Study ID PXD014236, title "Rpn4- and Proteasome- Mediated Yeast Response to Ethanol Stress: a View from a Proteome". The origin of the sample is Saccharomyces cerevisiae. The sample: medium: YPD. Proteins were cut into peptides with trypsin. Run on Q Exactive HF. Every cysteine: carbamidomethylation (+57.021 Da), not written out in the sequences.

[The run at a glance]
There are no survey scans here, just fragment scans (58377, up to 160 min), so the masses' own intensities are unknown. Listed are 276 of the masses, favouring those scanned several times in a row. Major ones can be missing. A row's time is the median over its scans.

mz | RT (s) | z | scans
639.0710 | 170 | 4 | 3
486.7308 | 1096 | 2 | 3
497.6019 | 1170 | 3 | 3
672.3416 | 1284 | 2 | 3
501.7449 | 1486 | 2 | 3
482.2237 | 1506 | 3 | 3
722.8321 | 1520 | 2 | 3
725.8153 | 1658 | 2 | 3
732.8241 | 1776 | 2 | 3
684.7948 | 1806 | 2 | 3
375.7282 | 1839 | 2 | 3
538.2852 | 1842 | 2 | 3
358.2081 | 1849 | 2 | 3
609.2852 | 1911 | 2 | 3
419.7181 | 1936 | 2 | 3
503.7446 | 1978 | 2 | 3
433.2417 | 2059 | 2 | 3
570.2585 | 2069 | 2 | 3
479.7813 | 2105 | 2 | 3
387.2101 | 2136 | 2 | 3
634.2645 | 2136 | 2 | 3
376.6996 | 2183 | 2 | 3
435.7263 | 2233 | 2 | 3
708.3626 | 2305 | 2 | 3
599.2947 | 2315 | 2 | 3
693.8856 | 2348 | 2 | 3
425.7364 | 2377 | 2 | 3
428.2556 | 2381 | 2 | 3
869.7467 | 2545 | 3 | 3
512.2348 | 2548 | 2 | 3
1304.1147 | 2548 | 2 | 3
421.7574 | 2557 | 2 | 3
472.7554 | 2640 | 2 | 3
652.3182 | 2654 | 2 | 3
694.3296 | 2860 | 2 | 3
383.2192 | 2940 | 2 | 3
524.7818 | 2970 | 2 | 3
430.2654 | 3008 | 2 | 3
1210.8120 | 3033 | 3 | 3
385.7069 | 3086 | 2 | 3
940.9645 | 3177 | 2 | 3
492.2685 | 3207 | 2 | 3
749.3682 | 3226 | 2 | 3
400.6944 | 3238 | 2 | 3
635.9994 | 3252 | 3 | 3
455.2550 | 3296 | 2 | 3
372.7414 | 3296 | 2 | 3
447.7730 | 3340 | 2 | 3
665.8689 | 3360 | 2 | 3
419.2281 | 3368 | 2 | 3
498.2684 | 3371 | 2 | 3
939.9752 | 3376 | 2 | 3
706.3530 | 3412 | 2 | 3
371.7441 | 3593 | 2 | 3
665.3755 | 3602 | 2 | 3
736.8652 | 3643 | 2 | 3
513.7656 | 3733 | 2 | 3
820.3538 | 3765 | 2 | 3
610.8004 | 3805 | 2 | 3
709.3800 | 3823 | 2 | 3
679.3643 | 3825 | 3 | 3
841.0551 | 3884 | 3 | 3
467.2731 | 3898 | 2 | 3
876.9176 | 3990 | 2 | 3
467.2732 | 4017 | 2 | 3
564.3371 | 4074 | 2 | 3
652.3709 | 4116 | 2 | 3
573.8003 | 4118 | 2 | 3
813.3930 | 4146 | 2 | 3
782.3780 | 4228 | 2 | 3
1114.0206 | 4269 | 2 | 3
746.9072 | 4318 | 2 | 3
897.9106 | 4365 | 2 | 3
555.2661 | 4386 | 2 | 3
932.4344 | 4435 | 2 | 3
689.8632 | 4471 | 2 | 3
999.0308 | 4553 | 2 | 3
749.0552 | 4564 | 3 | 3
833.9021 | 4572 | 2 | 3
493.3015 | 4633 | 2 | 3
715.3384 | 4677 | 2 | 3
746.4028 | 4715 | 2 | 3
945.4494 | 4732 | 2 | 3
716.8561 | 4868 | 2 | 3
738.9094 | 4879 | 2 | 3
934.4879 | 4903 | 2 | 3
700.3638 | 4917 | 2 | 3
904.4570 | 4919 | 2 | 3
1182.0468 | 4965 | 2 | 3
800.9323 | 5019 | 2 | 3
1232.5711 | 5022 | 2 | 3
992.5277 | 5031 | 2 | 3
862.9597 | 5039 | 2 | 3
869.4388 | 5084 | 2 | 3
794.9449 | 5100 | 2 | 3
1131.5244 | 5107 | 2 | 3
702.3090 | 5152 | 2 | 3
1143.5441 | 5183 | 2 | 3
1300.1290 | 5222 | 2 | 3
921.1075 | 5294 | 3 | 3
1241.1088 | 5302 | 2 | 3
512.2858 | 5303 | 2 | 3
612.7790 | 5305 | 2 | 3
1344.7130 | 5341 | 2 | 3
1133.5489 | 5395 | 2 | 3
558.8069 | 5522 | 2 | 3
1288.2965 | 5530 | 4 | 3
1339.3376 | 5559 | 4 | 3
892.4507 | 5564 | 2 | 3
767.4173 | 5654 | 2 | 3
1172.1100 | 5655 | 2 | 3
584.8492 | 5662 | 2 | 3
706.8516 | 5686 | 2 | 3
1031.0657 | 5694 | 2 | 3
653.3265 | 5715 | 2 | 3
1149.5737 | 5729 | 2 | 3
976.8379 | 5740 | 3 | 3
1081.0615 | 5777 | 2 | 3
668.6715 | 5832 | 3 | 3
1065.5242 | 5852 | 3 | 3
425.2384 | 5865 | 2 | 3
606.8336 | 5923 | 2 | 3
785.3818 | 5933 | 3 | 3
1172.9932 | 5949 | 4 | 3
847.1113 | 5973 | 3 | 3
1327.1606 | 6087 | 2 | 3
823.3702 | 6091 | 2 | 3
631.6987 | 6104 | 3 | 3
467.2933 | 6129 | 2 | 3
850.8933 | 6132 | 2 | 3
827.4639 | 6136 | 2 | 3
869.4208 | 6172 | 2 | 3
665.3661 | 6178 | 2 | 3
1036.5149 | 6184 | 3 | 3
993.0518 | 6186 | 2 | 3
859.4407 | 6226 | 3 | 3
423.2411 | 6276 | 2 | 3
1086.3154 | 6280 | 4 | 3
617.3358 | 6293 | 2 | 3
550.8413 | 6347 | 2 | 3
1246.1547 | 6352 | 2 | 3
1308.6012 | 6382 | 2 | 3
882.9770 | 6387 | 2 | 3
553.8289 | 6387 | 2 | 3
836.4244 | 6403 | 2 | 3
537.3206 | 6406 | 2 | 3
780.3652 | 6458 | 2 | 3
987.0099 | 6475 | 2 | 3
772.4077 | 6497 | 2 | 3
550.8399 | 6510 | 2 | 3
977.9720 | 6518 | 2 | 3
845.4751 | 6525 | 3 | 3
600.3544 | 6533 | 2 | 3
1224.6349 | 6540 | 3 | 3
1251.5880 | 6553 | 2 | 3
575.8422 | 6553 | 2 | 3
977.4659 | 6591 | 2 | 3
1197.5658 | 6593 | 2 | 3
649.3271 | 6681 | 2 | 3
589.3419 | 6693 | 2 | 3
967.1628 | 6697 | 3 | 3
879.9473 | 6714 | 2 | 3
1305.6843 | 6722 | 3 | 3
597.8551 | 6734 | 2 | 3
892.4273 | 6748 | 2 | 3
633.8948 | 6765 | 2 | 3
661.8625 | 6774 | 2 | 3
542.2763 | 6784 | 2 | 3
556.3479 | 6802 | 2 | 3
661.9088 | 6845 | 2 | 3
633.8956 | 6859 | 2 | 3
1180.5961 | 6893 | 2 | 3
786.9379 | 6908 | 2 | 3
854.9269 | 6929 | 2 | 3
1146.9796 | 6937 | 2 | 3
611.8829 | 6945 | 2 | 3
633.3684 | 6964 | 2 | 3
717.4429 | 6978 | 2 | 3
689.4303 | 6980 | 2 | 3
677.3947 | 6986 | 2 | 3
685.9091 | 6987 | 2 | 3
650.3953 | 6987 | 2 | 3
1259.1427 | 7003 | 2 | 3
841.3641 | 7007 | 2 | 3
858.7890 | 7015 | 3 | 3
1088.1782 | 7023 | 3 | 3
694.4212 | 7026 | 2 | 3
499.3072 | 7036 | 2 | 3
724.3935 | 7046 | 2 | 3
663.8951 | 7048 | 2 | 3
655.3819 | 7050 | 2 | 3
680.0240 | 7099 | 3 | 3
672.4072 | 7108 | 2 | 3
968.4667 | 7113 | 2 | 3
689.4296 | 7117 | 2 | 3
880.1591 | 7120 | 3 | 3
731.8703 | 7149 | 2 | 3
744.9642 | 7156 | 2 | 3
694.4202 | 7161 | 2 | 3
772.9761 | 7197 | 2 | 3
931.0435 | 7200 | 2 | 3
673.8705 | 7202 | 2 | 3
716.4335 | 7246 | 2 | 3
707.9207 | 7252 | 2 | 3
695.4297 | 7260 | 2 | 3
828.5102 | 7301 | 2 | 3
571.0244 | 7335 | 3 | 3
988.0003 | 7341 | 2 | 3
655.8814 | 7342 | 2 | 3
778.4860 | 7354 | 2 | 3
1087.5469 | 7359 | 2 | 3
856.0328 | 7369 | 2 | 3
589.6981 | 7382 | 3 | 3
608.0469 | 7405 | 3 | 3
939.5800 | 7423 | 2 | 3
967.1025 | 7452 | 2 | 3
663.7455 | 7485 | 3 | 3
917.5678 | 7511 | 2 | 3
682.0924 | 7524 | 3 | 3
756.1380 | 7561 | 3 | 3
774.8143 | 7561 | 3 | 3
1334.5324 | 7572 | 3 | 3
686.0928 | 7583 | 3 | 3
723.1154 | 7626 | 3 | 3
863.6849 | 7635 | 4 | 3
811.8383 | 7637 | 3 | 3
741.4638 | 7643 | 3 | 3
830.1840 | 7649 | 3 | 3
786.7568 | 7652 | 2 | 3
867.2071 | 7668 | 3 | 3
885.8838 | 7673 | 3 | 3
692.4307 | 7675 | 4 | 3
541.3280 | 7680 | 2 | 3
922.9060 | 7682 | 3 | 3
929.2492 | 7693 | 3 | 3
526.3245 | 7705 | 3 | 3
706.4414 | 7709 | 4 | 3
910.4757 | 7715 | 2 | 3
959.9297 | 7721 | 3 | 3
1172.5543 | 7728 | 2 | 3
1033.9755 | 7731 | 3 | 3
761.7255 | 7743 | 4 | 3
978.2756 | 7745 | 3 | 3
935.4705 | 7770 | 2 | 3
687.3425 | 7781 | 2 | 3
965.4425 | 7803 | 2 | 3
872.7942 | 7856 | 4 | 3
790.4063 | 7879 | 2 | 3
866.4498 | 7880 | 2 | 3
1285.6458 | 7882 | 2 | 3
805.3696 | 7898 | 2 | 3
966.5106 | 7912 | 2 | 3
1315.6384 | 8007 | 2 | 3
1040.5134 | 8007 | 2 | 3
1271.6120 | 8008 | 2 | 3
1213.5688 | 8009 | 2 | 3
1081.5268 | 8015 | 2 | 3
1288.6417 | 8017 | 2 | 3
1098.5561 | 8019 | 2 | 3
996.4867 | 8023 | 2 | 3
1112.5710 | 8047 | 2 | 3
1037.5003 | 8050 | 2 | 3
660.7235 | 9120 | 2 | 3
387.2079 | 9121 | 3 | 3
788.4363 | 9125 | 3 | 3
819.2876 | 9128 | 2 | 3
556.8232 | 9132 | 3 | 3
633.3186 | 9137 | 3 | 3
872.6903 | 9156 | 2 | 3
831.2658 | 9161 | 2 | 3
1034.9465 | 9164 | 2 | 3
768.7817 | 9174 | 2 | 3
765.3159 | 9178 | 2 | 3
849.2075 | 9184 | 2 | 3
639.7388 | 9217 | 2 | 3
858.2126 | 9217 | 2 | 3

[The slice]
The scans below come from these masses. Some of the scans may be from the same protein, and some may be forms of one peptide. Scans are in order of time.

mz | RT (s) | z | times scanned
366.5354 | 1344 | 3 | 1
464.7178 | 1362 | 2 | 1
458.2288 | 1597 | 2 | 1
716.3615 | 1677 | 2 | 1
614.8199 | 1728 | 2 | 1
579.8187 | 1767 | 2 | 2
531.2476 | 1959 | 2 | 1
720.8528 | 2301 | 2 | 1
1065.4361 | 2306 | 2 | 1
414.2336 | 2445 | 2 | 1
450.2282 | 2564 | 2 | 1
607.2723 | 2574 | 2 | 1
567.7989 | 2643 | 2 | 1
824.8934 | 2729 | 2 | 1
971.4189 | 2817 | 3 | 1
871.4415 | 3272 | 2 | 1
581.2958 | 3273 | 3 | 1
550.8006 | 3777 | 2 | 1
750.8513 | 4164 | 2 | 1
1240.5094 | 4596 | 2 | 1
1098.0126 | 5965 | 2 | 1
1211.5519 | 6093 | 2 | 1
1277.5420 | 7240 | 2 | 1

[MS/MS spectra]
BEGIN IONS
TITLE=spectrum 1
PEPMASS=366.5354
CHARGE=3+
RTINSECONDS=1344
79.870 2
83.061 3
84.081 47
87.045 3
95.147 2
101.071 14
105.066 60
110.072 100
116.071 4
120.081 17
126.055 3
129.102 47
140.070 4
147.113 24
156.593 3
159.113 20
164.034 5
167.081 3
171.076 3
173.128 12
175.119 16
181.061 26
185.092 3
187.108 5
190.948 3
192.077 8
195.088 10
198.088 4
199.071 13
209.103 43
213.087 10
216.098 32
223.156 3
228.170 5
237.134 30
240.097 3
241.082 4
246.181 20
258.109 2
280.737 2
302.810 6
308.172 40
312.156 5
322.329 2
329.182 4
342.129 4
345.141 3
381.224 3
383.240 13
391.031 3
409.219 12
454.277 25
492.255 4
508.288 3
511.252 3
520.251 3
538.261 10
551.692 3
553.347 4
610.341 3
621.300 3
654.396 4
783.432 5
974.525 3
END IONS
Proposed sequence: VSQETVAHVK
Confidence: 0.99
Protein: Glutaredoxin-2 (GRX2, P17695)
Ion assignments:
imm H	110.072
imm K-NH3	84.081
y1-H2O+	129.102
internal VAH	308.172
y4+	454.277
y1+	147.113
a2+	159.113
y2+	246.181
imm Q	101.071
y3+	383.240
internal TVAH	409.219
b2+	187.108
y7+	783.432
y2-H2O+	228.170
y5+	553.347
y6+	654.396
internal SQE	345.141

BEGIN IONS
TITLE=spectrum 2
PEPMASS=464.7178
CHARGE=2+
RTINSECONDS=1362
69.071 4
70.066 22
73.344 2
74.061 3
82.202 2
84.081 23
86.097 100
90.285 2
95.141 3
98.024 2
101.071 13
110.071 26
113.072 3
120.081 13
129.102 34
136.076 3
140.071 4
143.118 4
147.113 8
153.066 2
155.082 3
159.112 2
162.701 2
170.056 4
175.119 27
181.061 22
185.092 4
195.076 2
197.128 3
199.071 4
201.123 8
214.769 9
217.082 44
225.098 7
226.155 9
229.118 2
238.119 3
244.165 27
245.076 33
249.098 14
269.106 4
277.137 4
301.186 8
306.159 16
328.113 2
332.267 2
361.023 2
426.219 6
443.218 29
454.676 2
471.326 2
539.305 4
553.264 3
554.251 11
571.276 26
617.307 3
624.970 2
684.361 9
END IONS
Proposed sequence: DEIQHMR
Confidence: 0.99
Protein: Pyruvate dehydrogenase E1 component subunit alpha, mitochondrial (PDA1, P16387)
Ion assignments:
imm L/I	86.097
a2+	217.082
b2+	245.076
y3+	443.218
y1+	175.119
imm H	110.071
y4+	571.276
y2+	306.159
imm Q	101.071
y4-NH3+	554.251
y5+	684.361
internal HM	269.106
y4-H2O+	553.264

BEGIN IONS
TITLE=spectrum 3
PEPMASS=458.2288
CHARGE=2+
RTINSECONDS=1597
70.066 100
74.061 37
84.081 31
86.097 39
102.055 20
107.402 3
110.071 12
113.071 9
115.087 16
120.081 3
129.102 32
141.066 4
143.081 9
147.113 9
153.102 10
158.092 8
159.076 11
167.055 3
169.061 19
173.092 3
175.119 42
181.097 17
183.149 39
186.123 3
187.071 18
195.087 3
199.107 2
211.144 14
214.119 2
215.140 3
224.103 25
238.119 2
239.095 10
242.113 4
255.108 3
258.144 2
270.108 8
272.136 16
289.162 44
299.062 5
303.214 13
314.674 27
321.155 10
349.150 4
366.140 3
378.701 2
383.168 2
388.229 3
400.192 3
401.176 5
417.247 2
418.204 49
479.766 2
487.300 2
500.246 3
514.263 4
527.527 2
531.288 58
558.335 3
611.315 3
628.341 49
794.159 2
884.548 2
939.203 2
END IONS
Proposed sequence: EGTPLENR
Confidence: 0.99
Protein: ADP-ribosylation factor GTPase-activating protein GCS1 (GCS1, P35197)
Ion assignments:
imm P	70.066
y4+	531.288
y5+	628.341
y3+	418.204
y2+	289.162
y1+	175.119
imm L/I	86.097
internal PL-CO	183.149
imm T	74.061
y5++	314.674
a1+	102.055
b2-H2O+	169.061
b2+	187.071
internal TP-H2O	181.097
y2-NH3+	272.136
internal PL	211.144
a2+	159.076
y1-NH3+	158.092
b3-H2O+	270.108
y3-NH3+	401.176
y4-NH3+	514.263
y3-H2O+	400.192
y5-NH3+	611.315
internal TP	199.107

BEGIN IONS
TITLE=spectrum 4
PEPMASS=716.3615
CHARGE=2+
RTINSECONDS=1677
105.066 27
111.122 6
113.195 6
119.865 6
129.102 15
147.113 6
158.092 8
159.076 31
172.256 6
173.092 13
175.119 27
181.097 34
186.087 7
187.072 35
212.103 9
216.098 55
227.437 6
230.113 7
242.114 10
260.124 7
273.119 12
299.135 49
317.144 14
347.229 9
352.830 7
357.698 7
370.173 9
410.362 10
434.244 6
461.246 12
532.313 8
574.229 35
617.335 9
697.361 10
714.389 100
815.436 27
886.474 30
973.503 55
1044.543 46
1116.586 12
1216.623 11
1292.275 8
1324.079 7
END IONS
Proposed sequence: SQTAASATPGVAQSR
Confidence: 0.99
Protein: ADP-ribosylation factor GTPase-activating protein GCS1 (GCS1, P35197)
Ion assignments:
y7+	714.389
y10+	973.503
b2+	216.098
b3-H2O+	299.135
y11+	1044.543
internal AS	159.076
y9+	886.474
y1+	175.119
y8+	815.436
b3+	317.144
internal TA	173.092
y4+	461.246
y13+	1216.623
y7-NH3+	697.361
internal SAT-H2O	242.114
y6+	617.335
b4-H2O+	370.173
internal QT-H2O	212.103
y1-NH3+	158.092
internal SAT	260.124
y7++	357.698
internal QT	230.113

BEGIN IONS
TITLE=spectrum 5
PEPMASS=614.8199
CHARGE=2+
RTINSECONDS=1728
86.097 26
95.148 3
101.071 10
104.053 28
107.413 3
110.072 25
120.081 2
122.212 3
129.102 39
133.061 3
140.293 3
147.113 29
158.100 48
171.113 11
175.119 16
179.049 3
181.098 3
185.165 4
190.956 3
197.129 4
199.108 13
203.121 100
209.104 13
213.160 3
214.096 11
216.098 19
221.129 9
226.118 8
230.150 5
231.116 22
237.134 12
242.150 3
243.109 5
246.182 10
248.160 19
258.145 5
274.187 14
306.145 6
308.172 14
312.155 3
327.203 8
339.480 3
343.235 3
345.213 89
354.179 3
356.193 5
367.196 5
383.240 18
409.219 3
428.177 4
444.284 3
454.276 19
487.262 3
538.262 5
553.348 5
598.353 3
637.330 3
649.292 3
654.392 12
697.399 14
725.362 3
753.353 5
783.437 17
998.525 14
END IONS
Against scan 1, the neutral mass is about 131.04 Da heavier. Recurring here: scan 1's y1+, y2+, y3+, y4+, y5+, y6+ and y7+.
Proposed sequence: MVSQETVAHVK
Confidence: 0.99
Protein: Glutaredoxin-2 (GRX2, P17695)
Ion assignments:
a2+	203.121
y1-H2O+	129.102
y1+	147.113
imm M	104.053
imm H	110.072
b2+	231.116
y4+	454.276
y3+	383.240
y7+	783.437
internal VAH	308.172
y9+	998.525
y6+	654.392
imm Q	101.071
y2+	246.182
y5+	553.348
internal TVAH	409.219

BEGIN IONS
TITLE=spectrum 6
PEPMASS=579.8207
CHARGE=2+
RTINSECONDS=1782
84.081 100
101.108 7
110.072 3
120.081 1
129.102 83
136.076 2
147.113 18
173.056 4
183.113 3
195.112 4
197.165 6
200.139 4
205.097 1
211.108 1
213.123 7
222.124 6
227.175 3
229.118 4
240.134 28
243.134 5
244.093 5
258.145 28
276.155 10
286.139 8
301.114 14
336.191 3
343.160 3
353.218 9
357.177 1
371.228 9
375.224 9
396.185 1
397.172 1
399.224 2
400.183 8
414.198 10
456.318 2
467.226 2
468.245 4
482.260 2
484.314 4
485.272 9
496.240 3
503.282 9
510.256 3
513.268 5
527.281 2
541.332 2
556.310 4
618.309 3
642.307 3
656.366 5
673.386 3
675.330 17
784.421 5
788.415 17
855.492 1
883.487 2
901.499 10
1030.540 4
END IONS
Proposed sequence: KEILGDQVEK
Confidence: 0.99
Protein: ATP-dependent molecular chaperone HSP82 (HSP82, P02829)
Ion assignments:
imm K-NH3	84.081
y1-H2O+	129.102
b2-H2O+	240.134
b2+	258.145
y1+	147.113
y6+	675.330
y7+	788.415
internal GDQ	301.114
internal LGDQ	414.198
y8+	901.499
y2+	276.155
b3+	371.228
b3-H2O+	353.218
y4-H2O+	485.272
y4+	503.282
y3+	375.224
internal LGD	286.139
internal GDQV	400.183
a1+	101.108
b7+	784.421
b6+	656.366
y9+	1030.540
b4+	484.314
y5+	618.309
internal DQV	343.160
b5+	541.332
internal ILGD	399.224
a4+	456.318
b8+	883.487
internal QVE	357.177
a8+	855.492

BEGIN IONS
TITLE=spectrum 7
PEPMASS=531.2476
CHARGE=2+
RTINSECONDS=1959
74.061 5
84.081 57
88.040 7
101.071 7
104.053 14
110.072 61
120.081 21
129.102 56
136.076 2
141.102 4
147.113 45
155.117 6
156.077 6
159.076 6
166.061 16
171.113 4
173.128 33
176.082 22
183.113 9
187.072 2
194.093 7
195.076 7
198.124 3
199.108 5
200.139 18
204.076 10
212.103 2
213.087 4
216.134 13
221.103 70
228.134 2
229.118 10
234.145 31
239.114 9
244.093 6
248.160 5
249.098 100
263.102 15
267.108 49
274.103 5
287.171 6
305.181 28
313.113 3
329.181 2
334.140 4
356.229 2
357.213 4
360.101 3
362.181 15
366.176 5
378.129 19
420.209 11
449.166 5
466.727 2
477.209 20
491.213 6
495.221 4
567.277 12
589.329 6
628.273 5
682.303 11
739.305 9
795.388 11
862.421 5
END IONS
Proposed sequence: EHLDFDASK
Confidence: 0.99
Protein: ADP-ribosylation factor GTPase-activating protein GCS1 (GCS1, P35197)
Ion assignments:
b2-H2O+	249.098
imm H	110.072
imm K-NH3	84.081
y1-H2O+	129.102
b2+	267.108
y1+	147.113
y2+	234.145
y3+	305.181
imm F	120.081
b4-H2O+	477.209
internal DFD	378.129
internal DF	263.102
b3-H2O+	362.181
y2-H2O+	216.134
y5+	567.277
y4+	420.209
y7+	795.388
y6+	682.303
internal LD	229.118
b6-H2O+	739.305
a2+	239.114
imm D	88.040
y3-H2O+	287.171
internal LDFD	491.213
internal AS	159.076
internal DAS	274.103
internal HLD	366.176
internal DFDA	449.166
internal FDA	334.140
b4+	495.221
y8++	466.727
internal DA	187.072

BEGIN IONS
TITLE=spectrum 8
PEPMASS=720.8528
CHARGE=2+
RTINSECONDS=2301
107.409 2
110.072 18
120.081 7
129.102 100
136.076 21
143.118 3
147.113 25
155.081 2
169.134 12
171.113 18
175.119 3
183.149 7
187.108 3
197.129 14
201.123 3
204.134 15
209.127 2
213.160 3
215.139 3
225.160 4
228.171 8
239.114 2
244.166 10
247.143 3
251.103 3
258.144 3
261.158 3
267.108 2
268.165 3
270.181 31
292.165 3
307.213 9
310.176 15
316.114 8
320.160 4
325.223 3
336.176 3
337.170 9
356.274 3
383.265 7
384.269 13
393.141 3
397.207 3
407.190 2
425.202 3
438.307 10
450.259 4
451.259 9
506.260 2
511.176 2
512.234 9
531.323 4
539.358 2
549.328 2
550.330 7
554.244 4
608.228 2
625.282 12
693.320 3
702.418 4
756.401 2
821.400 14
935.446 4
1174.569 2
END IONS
Proposed sequence: VKYDNPVAEDYK
Confidence: 0.99
Protein: ADP-ribosylation factor GTPase-activating protein GCS1 (GCS1, P35197)
Ion assignments:
y1-H2O+	129.102
y1+	147.113
imm Y	136.076
y2+	310.176
y7+	821.400
y5+	625.282
internal PVAED	512.234
internal AED	316.114
b2+	228.171
y8+	935.446
y4+	554.244
internal YDN	393.141
internal PVAE	397.207
y2-H2O+	292.165
internal PVA	268.165
y3+	425.202
y3-H2O+	407.190
b4+	506.260

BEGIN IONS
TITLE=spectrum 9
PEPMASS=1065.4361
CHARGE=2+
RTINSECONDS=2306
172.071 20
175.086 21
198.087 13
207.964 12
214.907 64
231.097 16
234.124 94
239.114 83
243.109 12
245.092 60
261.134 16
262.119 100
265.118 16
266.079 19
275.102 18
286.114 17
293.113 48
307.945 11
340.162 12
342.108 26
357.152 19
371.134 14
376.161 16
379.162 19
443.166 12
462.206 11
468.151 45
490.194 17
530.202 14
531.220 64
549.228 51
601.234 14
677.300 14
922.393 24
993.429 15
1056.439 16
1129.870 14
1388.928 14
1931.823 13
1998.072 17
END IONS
Proposed sequence: NFNGNAEDSSTAGNTTHTEY
Confidence: 0.90
Protein: ADP-ribosylation factor GTPase-activating protein GCS1 (GCS1, P35197)
Ion assignments:
b2+	262.119
a2+	234.124
internal TH	239.114
y4-H2O+	531.220
b2-NH3+	245.092
y4+	549.228
y2-H2O+	293.113
y8+	922.393
internal NG	172.071
internal NGNA	357.152
internal NGN	286.114
b3+	376.161
prec-H2O++	1056.439
internal TE	231.097
y9+	993.429
b5-NH3+	530.202
b6-NH3+	601.234
internal GNA	243.109
internal TTH	340.162

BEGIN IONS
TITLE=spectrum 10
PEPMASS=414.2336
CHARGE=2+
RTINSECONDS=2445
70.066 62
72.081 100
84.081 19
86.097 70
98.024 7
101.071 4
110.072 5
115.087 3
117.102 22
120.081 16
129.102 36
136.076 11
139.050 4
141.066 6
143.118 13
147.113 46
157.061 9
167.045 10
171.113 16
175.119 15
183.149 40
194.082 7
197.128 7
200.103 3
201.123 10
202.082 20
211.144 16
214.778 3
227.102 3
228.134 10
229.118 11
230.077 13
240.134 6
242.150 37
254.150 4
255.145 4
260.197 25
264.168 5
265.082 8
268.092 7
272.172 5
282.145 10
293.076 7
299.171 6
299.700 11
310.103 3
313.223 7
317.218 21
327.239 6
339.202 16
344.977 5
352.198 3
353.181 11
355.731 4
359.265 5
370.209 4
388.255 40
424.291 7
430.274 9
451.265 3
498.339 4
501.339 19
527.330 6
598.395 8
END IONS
Proposed sequence: NDPIAGLK
Confidence: 0.99
Protein: Pyruvate dehydrogenase E1 component subunit alpha, mitochondrial (PDA1, P16387)
Ion assignments:
imm L/I	86.097
imm P	70.066
y1+	147.113
y4+	388.255
internal IAG	242.150
y1-H2O+	129.102
y2+	260.197
y3+	317.218
a2+	202.082
imm K-NH3	84.081
y5+	501.339
internal PIAG	339.202
b2+	230.077
y6++	299.700
y6+	598.395
b3-NH3+	310.103

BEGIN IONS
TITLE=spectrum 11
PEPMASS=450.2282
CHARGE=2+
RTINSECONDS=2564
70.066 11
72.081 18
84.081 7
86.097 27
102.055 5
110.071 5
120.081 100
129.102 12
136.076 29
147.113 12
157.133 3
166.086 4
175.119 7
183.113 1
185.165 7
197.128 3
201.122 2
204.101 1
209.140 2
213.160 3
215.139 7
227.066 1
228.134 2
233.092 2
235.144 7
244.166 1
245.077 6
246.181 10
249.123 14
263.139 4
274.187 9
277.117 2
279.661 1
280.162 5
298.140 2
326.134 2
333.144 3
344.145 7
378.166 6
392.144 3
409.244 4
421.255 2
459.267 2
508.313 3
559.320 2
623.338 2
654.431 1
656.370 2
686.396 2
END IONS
Proposed sequence: FEDVYVK
Confidence: 0.70
Alternative assignments: anything else [0.30]
Protein: Pyruvate dehydrogenase E1 component subunit alpha, mitochondrial (PDA1, P16387), if the peptide is right
Ion assignments:
imm F	120.081
imm Y	136.076
imm V	72.081
a2+	249.123
y1+	147.113
y1-H2O+	129.102
y2+	246.181
imm K-NH3	84.081
internal EDV	344.145
internal VY-CO	235.144
internal ED	245.077
internal DVY	378.166
imm E	102.055
y3+	409.244
internal VY	263.139
b3+	392.144
y4+	508.313
b2+	277.117
y5+	623.338
internal EDV-H2O	326.134
internal ED-H2O	227.066

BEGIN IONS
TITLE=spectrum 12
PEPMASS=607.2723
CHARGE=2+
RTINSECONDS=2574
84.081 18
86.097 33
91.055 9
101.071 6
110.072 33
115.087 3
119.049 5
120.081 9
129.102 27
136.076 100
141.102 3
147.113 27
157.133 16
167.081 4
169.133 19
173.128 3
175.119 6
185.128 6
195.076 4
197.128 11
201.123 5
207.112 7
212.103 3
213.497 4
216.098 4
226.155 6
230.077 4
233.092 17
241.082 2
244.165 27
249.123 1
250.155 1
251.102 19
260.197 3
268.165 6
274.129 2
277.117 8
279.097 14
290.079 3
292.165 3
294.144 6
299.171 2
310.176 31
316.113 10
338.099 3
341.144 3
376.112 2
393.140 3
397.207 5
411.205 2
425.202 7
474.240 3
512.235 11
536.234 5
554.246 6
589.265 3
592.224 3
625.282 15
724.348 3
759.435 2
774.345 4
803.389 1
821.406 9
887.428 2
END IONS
Relative to scan 8, the neutral mass is about 227.16 Da lighter. Recurring here: scan 8's y1+, y2+, y3+, y4+, y5+ and y7+. Moved by the same mass: scan 8's b4+ to 279.097 (b2+ here).
Proposed sequence: YDNPVAEDYK
Confidence: 0.99
Protein: ADP-ribosylation factor GTPase-activating protein GCS1 (GCS1, P35197)
Ion assignments:
imm Y	136.076
y2+	310.176
y1-H2O+	129.102
y1+	147.113
a2+	251.102
imm K-NH3	84.081
y5+	625.282
b2+	279.097
internal PVAED	512.235
internal AED	316.113
y7+	821.406
y3+	425.202
internal PVA	268.165
y4+	554.246
y4-H2O+	536.234
internal PVAE	397.207
y2-H2O+	292.165
y6+	724.348
b5+	589.265
b3+	393.140
y7++	411.205
b3-NH3+	376.112
y7-H2O+	803.389

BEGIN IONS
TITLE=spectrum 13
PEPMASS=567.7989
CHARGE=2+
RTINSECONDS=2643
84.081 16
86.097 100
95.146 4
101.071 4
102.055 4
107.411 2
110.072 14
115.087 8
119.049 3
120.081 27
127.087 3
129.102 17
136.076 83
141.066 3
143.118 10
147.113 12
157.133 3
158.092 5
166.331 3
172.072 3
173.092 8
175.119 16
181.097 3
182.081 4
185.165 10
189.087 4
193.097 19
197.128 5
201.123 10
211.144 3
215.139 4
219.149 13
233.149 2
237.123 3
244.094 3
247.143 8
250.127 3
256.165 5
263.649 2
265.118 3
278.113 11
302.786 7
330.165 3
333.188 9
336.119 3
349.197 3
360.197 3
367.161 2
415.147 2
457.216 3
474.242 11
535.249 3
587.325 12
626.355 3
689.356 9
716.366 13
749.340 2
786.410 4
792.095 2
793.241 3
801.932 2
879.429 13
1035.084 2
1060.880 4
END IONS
Proposed sequence: AALYEINGQR
Confidence: 0.99
Protein: Glutaredoxin-1 (GRX1, P25373)
Ion assignments:
imm L/I	86.097
imm Y	136.076
y1+	175.119
y6+	716.366
y7+	879.429
y5+	587.325
y4+	474.242
a2+	115.087
y1-NH3+	158.092
b3+	256.165
imm E	102.055
imm Q	101.071
internal NG	172.072
y4-NH3+	457.216
y3+	360.197

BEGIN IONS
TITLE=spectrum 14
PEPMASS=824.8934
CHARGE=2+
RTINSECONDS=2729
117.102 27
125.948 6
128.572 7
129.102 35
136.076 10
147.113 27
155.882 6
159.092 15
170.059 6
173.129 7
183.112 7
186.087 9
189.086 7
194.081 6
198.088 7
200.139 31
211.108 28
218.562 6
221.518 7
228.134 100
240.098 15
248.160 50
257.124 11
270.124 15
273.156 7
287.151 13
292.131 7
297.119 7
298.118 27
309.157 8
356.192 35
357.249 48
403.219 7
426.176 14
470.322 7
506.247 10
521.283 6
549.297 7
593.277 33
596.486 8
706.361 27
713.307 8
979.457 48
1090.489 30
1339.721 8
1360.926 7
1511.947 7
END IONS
Proposed sequence: VQQWQSGELSEETK
Confidence: 0.99
Protein: ADP-ribosylation factor GTPase-activating protein GCS1 (GCS1, P35197)
Ion assignments:
b2+	228.134
y2+	248.160
y9+	979.457
b3+	356.192
y1-H2O+	129.102
y5+	593.277
a2+	200.139
y10-NH3+	1090.489
b2-NH3+	211.108
y1+	147.113
y6+	706.361
imm W	159.092
internal QQ	257.124
y4+	506.247

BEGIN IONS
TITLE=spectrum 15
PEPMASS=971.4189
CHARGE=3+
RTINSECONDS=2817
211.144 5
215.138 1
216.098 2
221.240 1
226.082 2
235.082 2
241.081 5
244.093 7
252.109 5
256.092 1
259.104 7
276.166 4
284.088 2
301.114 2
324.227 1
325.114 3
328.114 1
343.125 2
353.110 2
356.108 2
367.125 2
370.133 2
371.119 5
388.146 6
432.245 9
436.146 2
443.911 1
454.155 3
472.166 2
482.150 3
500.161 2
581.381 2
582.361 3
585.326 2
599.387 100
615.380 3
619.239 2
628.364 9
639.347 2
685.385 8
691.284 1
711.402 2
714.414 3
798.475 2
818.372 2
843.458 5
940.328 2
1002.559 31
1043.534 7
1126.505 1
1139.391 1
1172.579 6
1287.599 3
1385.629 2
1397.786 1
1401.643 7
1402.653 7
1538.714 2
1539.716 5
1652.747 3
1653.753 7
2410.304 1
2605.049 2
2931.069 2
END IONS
Proposed sequence: SGNEEESGNEQVNHNDEAEEDPLLTR
Confidence: 0.90
Protein: Palmitoyltransferase AKR1 (AKR1, P39010)
Ion assignments:
y5+	599.387
b3+	259.104
internal NE	244.093
y9+	1043.534
y12+ 13C	1402.653
y12+	1401.643
b4+	388.146
y10+	1172.579
internal NH	252.109
b4-NH3+	371.119
y7+	843.458
internal PL	211.144
y2+	276.166
y5-NH3+	582.361
y11+	1287.599
y6+	714.414
y14+	1652.747
internal GNE	301.114
internal NE-CO	216.098
y13+	1538.714
internal NE-H2O	226.082
b5-NH3+	500.161
y14-NH3++	818.372
b4-H2O+	370.133
y5-H2O+	581.381
internal LT	215.138
internal PLL	324.227

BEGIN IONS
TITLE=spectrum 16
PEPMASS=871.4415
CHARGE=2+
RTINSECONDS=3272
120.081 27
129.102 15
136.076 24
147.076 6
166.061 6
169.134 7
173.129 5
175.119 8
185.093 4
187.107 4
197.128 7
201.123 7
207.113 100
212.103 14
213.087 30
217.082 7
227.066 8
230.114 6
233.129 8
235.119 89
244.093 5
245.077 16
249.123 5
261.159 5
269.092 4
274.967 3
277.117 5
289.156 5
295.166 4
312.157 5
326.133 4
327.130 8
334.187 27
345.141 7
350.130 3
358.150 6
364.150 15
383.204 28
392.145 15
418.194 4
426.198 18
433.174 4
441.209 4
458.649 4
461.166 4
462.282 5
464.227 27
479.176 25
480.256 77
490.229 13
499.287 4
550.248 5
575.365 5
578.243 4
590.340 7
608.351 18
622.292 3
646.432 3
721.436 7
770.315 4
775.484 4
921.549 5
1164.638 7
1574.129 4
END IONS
Proposed sequence: SFEDVNETVIKPHVQ
Confidence: 0.99
Protein: ADP-ribosylation factor GTPase-activating protein GCS1 (GCS1, P35197)
Ion assignments:
a2+	207.113
y4+	480.256
y3+	383.204
internal PHV	334.187
imm F	120.081
b4+	479.176
y5+	608.351
b3+	364.150
internal FED	392.145
internal NET-H2O	327.130
y10+	1164.638
internal NET	345.141
y6+	721.436
y1+	147.076
y8+	921.549
a5+	550.248
internal KPHV	462.282
b4-H2O+	461.166
b5+	578.243

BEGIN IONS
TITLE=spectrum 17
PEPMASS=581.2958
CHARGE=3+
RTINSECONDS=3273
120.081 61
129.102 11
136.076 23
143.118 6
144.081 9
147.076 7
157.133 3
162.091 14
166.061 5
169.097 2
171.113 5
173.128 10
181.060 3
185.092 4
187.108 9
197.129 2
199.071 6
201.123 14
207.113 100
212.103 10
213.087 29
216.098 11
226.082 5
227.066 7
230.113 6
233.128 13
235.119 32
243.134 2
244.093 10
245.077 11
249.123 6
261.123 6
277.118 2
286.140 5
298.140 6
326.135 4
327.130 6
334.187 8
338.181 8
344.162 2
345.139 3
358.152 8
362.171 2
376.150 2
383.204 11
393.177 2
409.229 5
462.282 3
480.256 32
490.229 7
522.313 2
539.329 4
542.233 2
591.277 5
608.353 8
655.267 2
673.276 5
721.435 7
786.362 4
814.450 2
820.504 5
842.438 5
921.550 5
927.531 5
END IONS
Same neutral mass as scan 16, at another charge and at about the same time. The peaks in common include that scan's y1+, y3+, y4+, y5+, y6+ and y8+.
Proposed sequence: SFEDVNETVIKPHVQ
Confidence: 0.99
Protein: ADP-ribosylation factor GTPase-activating protein GCS1 (GCS1, P35197)
Ion assignments:
a2+	207.113
imm F	120.081
y4+	480.256
y3+	383.204
internal PHV	334.187
y5+	608.353
y6+	721.435
y1+	147.076
internal NET-H2O	327.130
y8+	921.550
y7+	820.504
internal KPHV	462.282
internal NET	345.139

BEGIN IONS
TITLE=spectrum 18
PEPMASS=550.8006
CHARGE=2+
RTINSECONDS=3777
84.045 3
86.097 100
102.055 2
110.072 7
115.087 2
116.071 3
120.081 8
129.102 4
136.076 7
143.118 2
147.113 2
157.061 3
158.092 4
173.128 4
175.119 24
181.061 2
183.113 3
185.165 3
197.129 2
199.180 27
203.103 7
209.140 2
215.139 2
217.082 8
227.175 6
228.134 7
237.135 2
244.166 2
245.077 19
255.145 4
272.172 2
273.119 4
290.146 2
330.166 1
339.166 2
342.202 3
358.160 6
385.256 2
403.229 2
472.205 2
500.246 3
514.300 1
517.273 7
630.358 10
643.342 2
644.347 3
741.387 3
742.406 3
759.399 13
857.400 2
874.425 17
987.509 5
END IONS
Proposed sequence: ILDEINLDR
Confidence: 0.99
Protein: Porphobilinogen deaminase (HEM3, P28789)
Ion assignments:
imm L/I	86.097
a2+	199.180
y1+	175.119
y7+	874.425
y6+	759.399
y5+	630.358
y4+	517.273
internal IN	228.134
b2+	227.175
y8+	987.509
y1-NH3+	158.092
y2-NH3+	273.119
y4-NH3+	500.246
y6-H2O+	741.387
b3+	342.202
imm E-H2O	84.045
y2+	290.146
internal DEIN	472.205
y3+	403.229
y7-NH3+	857.400
imm E	102.055
Further peaks fit a co-eluting peptide: DELVEELPR, charge 2, m/z 550.28; its peaks: b2+ 245.077, y2+ 272.172, b3+ 358.160, y3+ 385.256, y4+ 514.300, y5+ 643.342, y6+ 742.406

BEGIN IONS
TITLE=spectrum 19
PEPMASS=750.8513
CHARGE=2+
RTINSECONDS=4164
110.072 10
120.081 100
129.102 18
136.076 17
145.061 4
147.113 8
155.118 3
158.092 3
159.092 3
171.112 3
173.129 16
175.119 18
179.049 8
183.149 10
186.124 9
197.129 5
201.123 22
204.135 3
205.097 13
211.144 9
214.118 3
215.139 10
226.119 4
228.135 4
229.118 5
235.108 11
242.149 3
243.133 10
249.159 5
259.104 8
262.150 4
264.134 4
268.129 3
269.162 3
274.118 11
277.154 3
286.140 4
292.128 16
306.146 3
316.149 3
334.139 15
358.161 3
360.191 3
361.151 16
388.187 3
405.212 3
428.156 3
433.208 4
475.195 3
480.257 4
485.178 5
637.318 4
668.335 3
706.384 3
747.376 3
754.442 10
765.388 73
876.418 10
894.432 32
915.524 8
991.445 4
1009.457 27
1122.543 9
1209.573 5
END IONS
Proposed sequence: SGFSLDEPTSFASR
Confidence: 0.99
Protein: ATP-dependent molecular chaperone HSP82 (HSP82, P02829)
Ion assignments:
imm F	120.081
y7+	765.388
y8+	894.432
y9+	1009.457
internal SL	201.123
y1+	175.119
b3+	292.128
internal SL-CO	173.129
b4-H2O+	361.151
internal GF	205.097
internal FS	235.108
b3-H2O+	274.118
y8-H2O+	876.418
y10+	1122.543
internal LD	229.118
y11+	1209.573
a3+	264.134
y2+	262.150
internal PTS	286.140
y4+	480.257
b2+	145.061
y9-H2O+	991.445
internal PTSF	433.208
internal SFA	306.146
y6+	668.335
internal LDE	358.161
y1-NH3+	158.092
internal PTS-H2O	268.129
y7-H2O+	747.376
internal SLD	316.149
internal GFSL	405.212

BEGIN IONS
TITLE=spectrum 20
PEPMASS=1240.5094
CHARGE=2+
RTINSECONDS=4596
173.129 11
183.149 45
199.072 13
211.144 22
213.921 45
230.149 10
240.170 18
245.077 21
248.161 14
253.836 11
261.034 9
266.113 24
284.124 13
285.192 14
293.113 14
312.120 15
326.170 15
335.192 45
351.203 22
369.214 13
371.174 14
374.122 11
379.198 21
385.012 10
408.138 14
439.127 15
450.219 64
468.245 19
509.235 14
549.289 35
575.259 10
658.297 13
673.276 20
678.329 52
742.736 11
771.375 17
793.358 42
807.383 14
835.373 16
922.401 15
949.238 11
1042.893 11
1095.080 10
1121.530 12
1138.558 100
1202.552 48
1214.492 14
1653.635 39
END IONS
Proposed sequence: AEGPLCSICYDEYEDEVDSTK
Confidence: 0.90
Protein: Protein SAN1 (SAN1, P22470)
Ion assignments:
y4+	450.219
y6+	678.329
y3+	335.192
y7+	793.358
y5+	549.289
internal EGP-H2O	266.113
b5+	468.245
internal CYD	439.127
y8+	922.401
internal YDE	408.138
y2+	248.161
internal PLC	371.174
internal EGP	284.124
internal EDE	374.122
y2-H2O+	230.149

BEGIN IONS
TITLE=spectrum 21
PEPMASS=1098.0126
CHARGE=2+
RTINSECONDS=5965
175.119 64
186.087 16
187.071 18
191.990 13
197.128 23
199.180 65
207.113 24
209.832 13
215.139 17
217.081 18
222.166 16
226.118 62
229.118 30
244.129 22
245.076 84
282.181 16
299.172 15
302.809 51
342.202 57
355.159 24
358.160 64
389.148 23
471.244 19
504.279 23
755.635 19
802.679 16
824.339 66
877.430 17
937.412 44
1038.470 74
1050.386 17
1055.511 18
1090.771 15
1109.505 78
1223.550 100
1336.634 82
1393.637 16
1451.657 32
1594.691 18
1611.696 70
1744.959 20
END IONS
Proposed sequence: ILDEICDLNATICCLSER
Confidence: 0.99
Protein: Porphobilinogen deaminase (HEM3, P28789)
Ion assignments:
y10+	1223.550
internal DE	245.076
y11+	1336.634
y9+	1109.505
y8+	1038.470
y13+	1611.696
y6+	824.339
a2+	199.180
y1+	175.119
internal LDE	358.160
b3+	342.202
y12+	1451.657
internal LD	229.118
internal ICD	389.148
y4+	504.279
internal TI-H2O	197.128
b4+	471.244
internal SE	217.081
internal TI	215.139
internal NA	186.087
internal LNA	299.172

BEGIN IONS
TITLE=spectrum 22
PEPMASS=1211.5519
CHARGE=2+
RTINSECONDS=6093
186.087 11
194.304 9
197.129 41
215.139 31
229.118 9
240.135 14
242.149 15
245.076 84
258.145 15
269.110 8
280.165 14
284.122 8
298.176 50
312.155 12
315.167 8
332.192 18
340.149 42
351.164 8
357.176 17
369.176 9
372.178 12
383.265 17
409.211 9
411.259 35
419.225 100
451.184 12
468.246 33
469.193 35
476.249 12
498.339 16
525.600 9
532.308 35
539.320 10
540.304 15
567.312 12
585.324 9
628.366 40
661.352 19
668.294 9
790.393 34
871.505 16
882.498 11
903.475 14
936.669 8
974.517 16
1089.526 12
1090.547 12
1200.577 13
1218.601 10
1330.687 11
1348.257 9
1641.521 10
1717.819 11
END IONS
Proposed sequence: ELDEMSNGSEIQDALEEISGQK
Confidence: 0.90
Protein: Glutaredoxin-2 (GRX2, P17695)
Ion assignments:
y4+	419.225
b3-H2O+	340.149
y5+	532.308
b4-H2O+	469.193
y7+	790.393
a2+	215.139
y6+	661.352
y3+	332.192
internal IQD	357.176
y9+	974.517
y2-NH3+	258.145
y8+	903.475
y11-NH3+	1200.577
internal LEE	372.178
y12+	1330.687
y16+	1717.819
y3-NH3+	315.167

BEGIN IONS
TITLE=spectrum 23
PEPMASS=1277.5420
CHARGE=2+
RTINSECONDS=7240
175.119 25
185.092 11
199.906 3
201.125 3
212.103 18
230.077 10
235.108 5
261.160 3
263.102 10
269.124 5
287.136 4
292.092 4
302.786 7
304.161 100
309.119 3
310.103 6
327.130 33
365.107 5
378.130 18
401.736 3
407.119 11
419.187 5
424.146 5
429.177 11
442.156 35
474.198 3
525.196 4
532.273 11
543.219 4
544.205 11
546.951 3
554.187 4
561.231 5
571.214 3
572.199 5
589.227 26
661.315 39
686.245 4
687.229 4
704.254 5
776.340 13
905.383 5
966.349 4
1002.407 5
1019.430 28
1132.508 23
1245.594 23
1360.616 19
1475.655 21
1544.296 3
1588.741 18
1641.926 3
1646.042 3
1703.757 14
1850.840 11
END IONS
Proposed sequence: DPNDFDFDIDDLINEDELDER
Confidence: 0.99
Protein: ER export of PMA1 protein 1 (EXP1, Q07541)
Ion assignments:
y2+	304.161
y5+	661.315
b4+	442.156
b3+	327.130
y8+	1019.430
b5+	589.227
y1+	175.119
y10+	1245.594
y9+	1132.508
y12+	1475.655
y11+	1360.616
internal DFD	378.130
y13+	1588.741
internal PN	212.103
y14+	1703.757
y6+	776.340
y15+	1850.840
a2+	185.092
y4+	532.273
internal ND	230.077
internal DF	263.102
b3-NH3+	310.103
b5-NH3+	572.199
b6+	704.254
a5+	561.231
b4-H2O+	424.146
internal DF-CO	235.108
y7+	905.383
y3+	419.187
y8-NH3+	1002.407
internal DFDF	525.196
y2-NH3+	287.136
b6-NH3+	687.229
b8+	966.349
b6-H2O+	686.245
internal PNDF	474.198
b3-H2O+	309.119
b5-H2O+	571.214

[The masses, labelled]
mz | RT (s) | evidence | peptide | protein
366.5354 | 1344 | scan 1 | VSQETVAHVK | GRX2
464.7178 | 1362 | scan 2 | DEIQHMR | PDA1
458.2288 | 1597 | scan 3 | EGTPLENR | GCS1
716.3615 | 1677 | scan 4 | SQTAASATPGVAQSR | GCS1
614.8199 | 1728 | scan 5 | MVSQETVAHVK | GRX2
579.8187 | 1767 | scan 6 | KEILGDQVEK | HSP82
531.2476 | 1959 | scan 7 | EHLDFDASK | GCS1
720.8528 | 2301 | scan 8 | VKYDNPVAEDYK | GCS1
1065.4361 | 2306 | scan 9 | NFNGNAEDSSTAGNTTHTEY | GCS1
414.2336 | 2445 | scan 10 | NDPIAGLK | PDA1
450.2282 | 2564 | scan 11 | FEDVYVK (uncertain) | PDA1, if the peptide is right
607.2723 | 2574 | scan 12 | YDNPVAEDYK | GCS1
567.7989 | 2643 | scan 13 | AALYEINGQR | GRX1
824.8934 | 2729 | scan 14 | VQQWQSGELSEETK | GCS1
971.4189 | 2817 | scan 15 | SGNEEESGNEQVNHNDEAEEDPLLTR | AKR1
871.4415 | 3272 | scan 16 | SFEDVNETVIKPHVQ | GCS1
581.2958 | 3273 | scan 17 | SFEDVNETVIKPHVQ | GCS1
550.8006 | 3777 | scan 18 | ILDEINLDR | HEM3
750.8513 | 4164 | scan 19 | SGFSLDEPTSFASR | HSP82
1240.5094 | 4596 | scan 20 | AEGPLCSICYDEYEDEVDSTK | SAN1
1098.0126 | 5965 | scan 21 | ILDEICDLNATICCLSER | HEM3
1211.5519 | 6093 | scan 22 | ELDEMSNGSEIQDALEEISGQK | GRX2
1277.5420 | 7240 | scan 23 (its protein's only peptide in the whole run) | DPNDFDFDIDDLINEDELDER | EXP1 (rests on one peptide)

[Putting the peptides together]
- Scans 1, 5 and 22: 3 peptides of Glutaredoxin-2 (GRX2, P17695). These scans cover residues 35-45 and 86-107 of its 143 residues.
- Scans 2 and 10: 2 peptides of Pyruvate dehydrogenase E1 component subunit alpha, mitochondrial (PDA1, P16387). These scans cover residues 325-331 and 334-341 of its 420 residues. Scan 11 may belong here too.
- Scans 3, 4, 7, 8, 9, 12, 14, 16 and 17: 8 peptides of ADP-ribosylation factor GTPase-activating protein GCS1 (GCS1, P35197). These scans cover residues 104-115, 131-139, 144-166, 260-286 and 313-332 of its 352 residues.
- Scans 6 and 19: 2 peptides of ATP-dependent molecular chaperone HSP82 (HSP82, P02829). These scans cover residues 555-564 and 654-667 of its 709 residues.
- Scans 18 and 21: 2 peptides of Porphobilinogen deaminase (HEM3, P28789). These scans cover residues 224-241 and 317-325 of its 327 residues.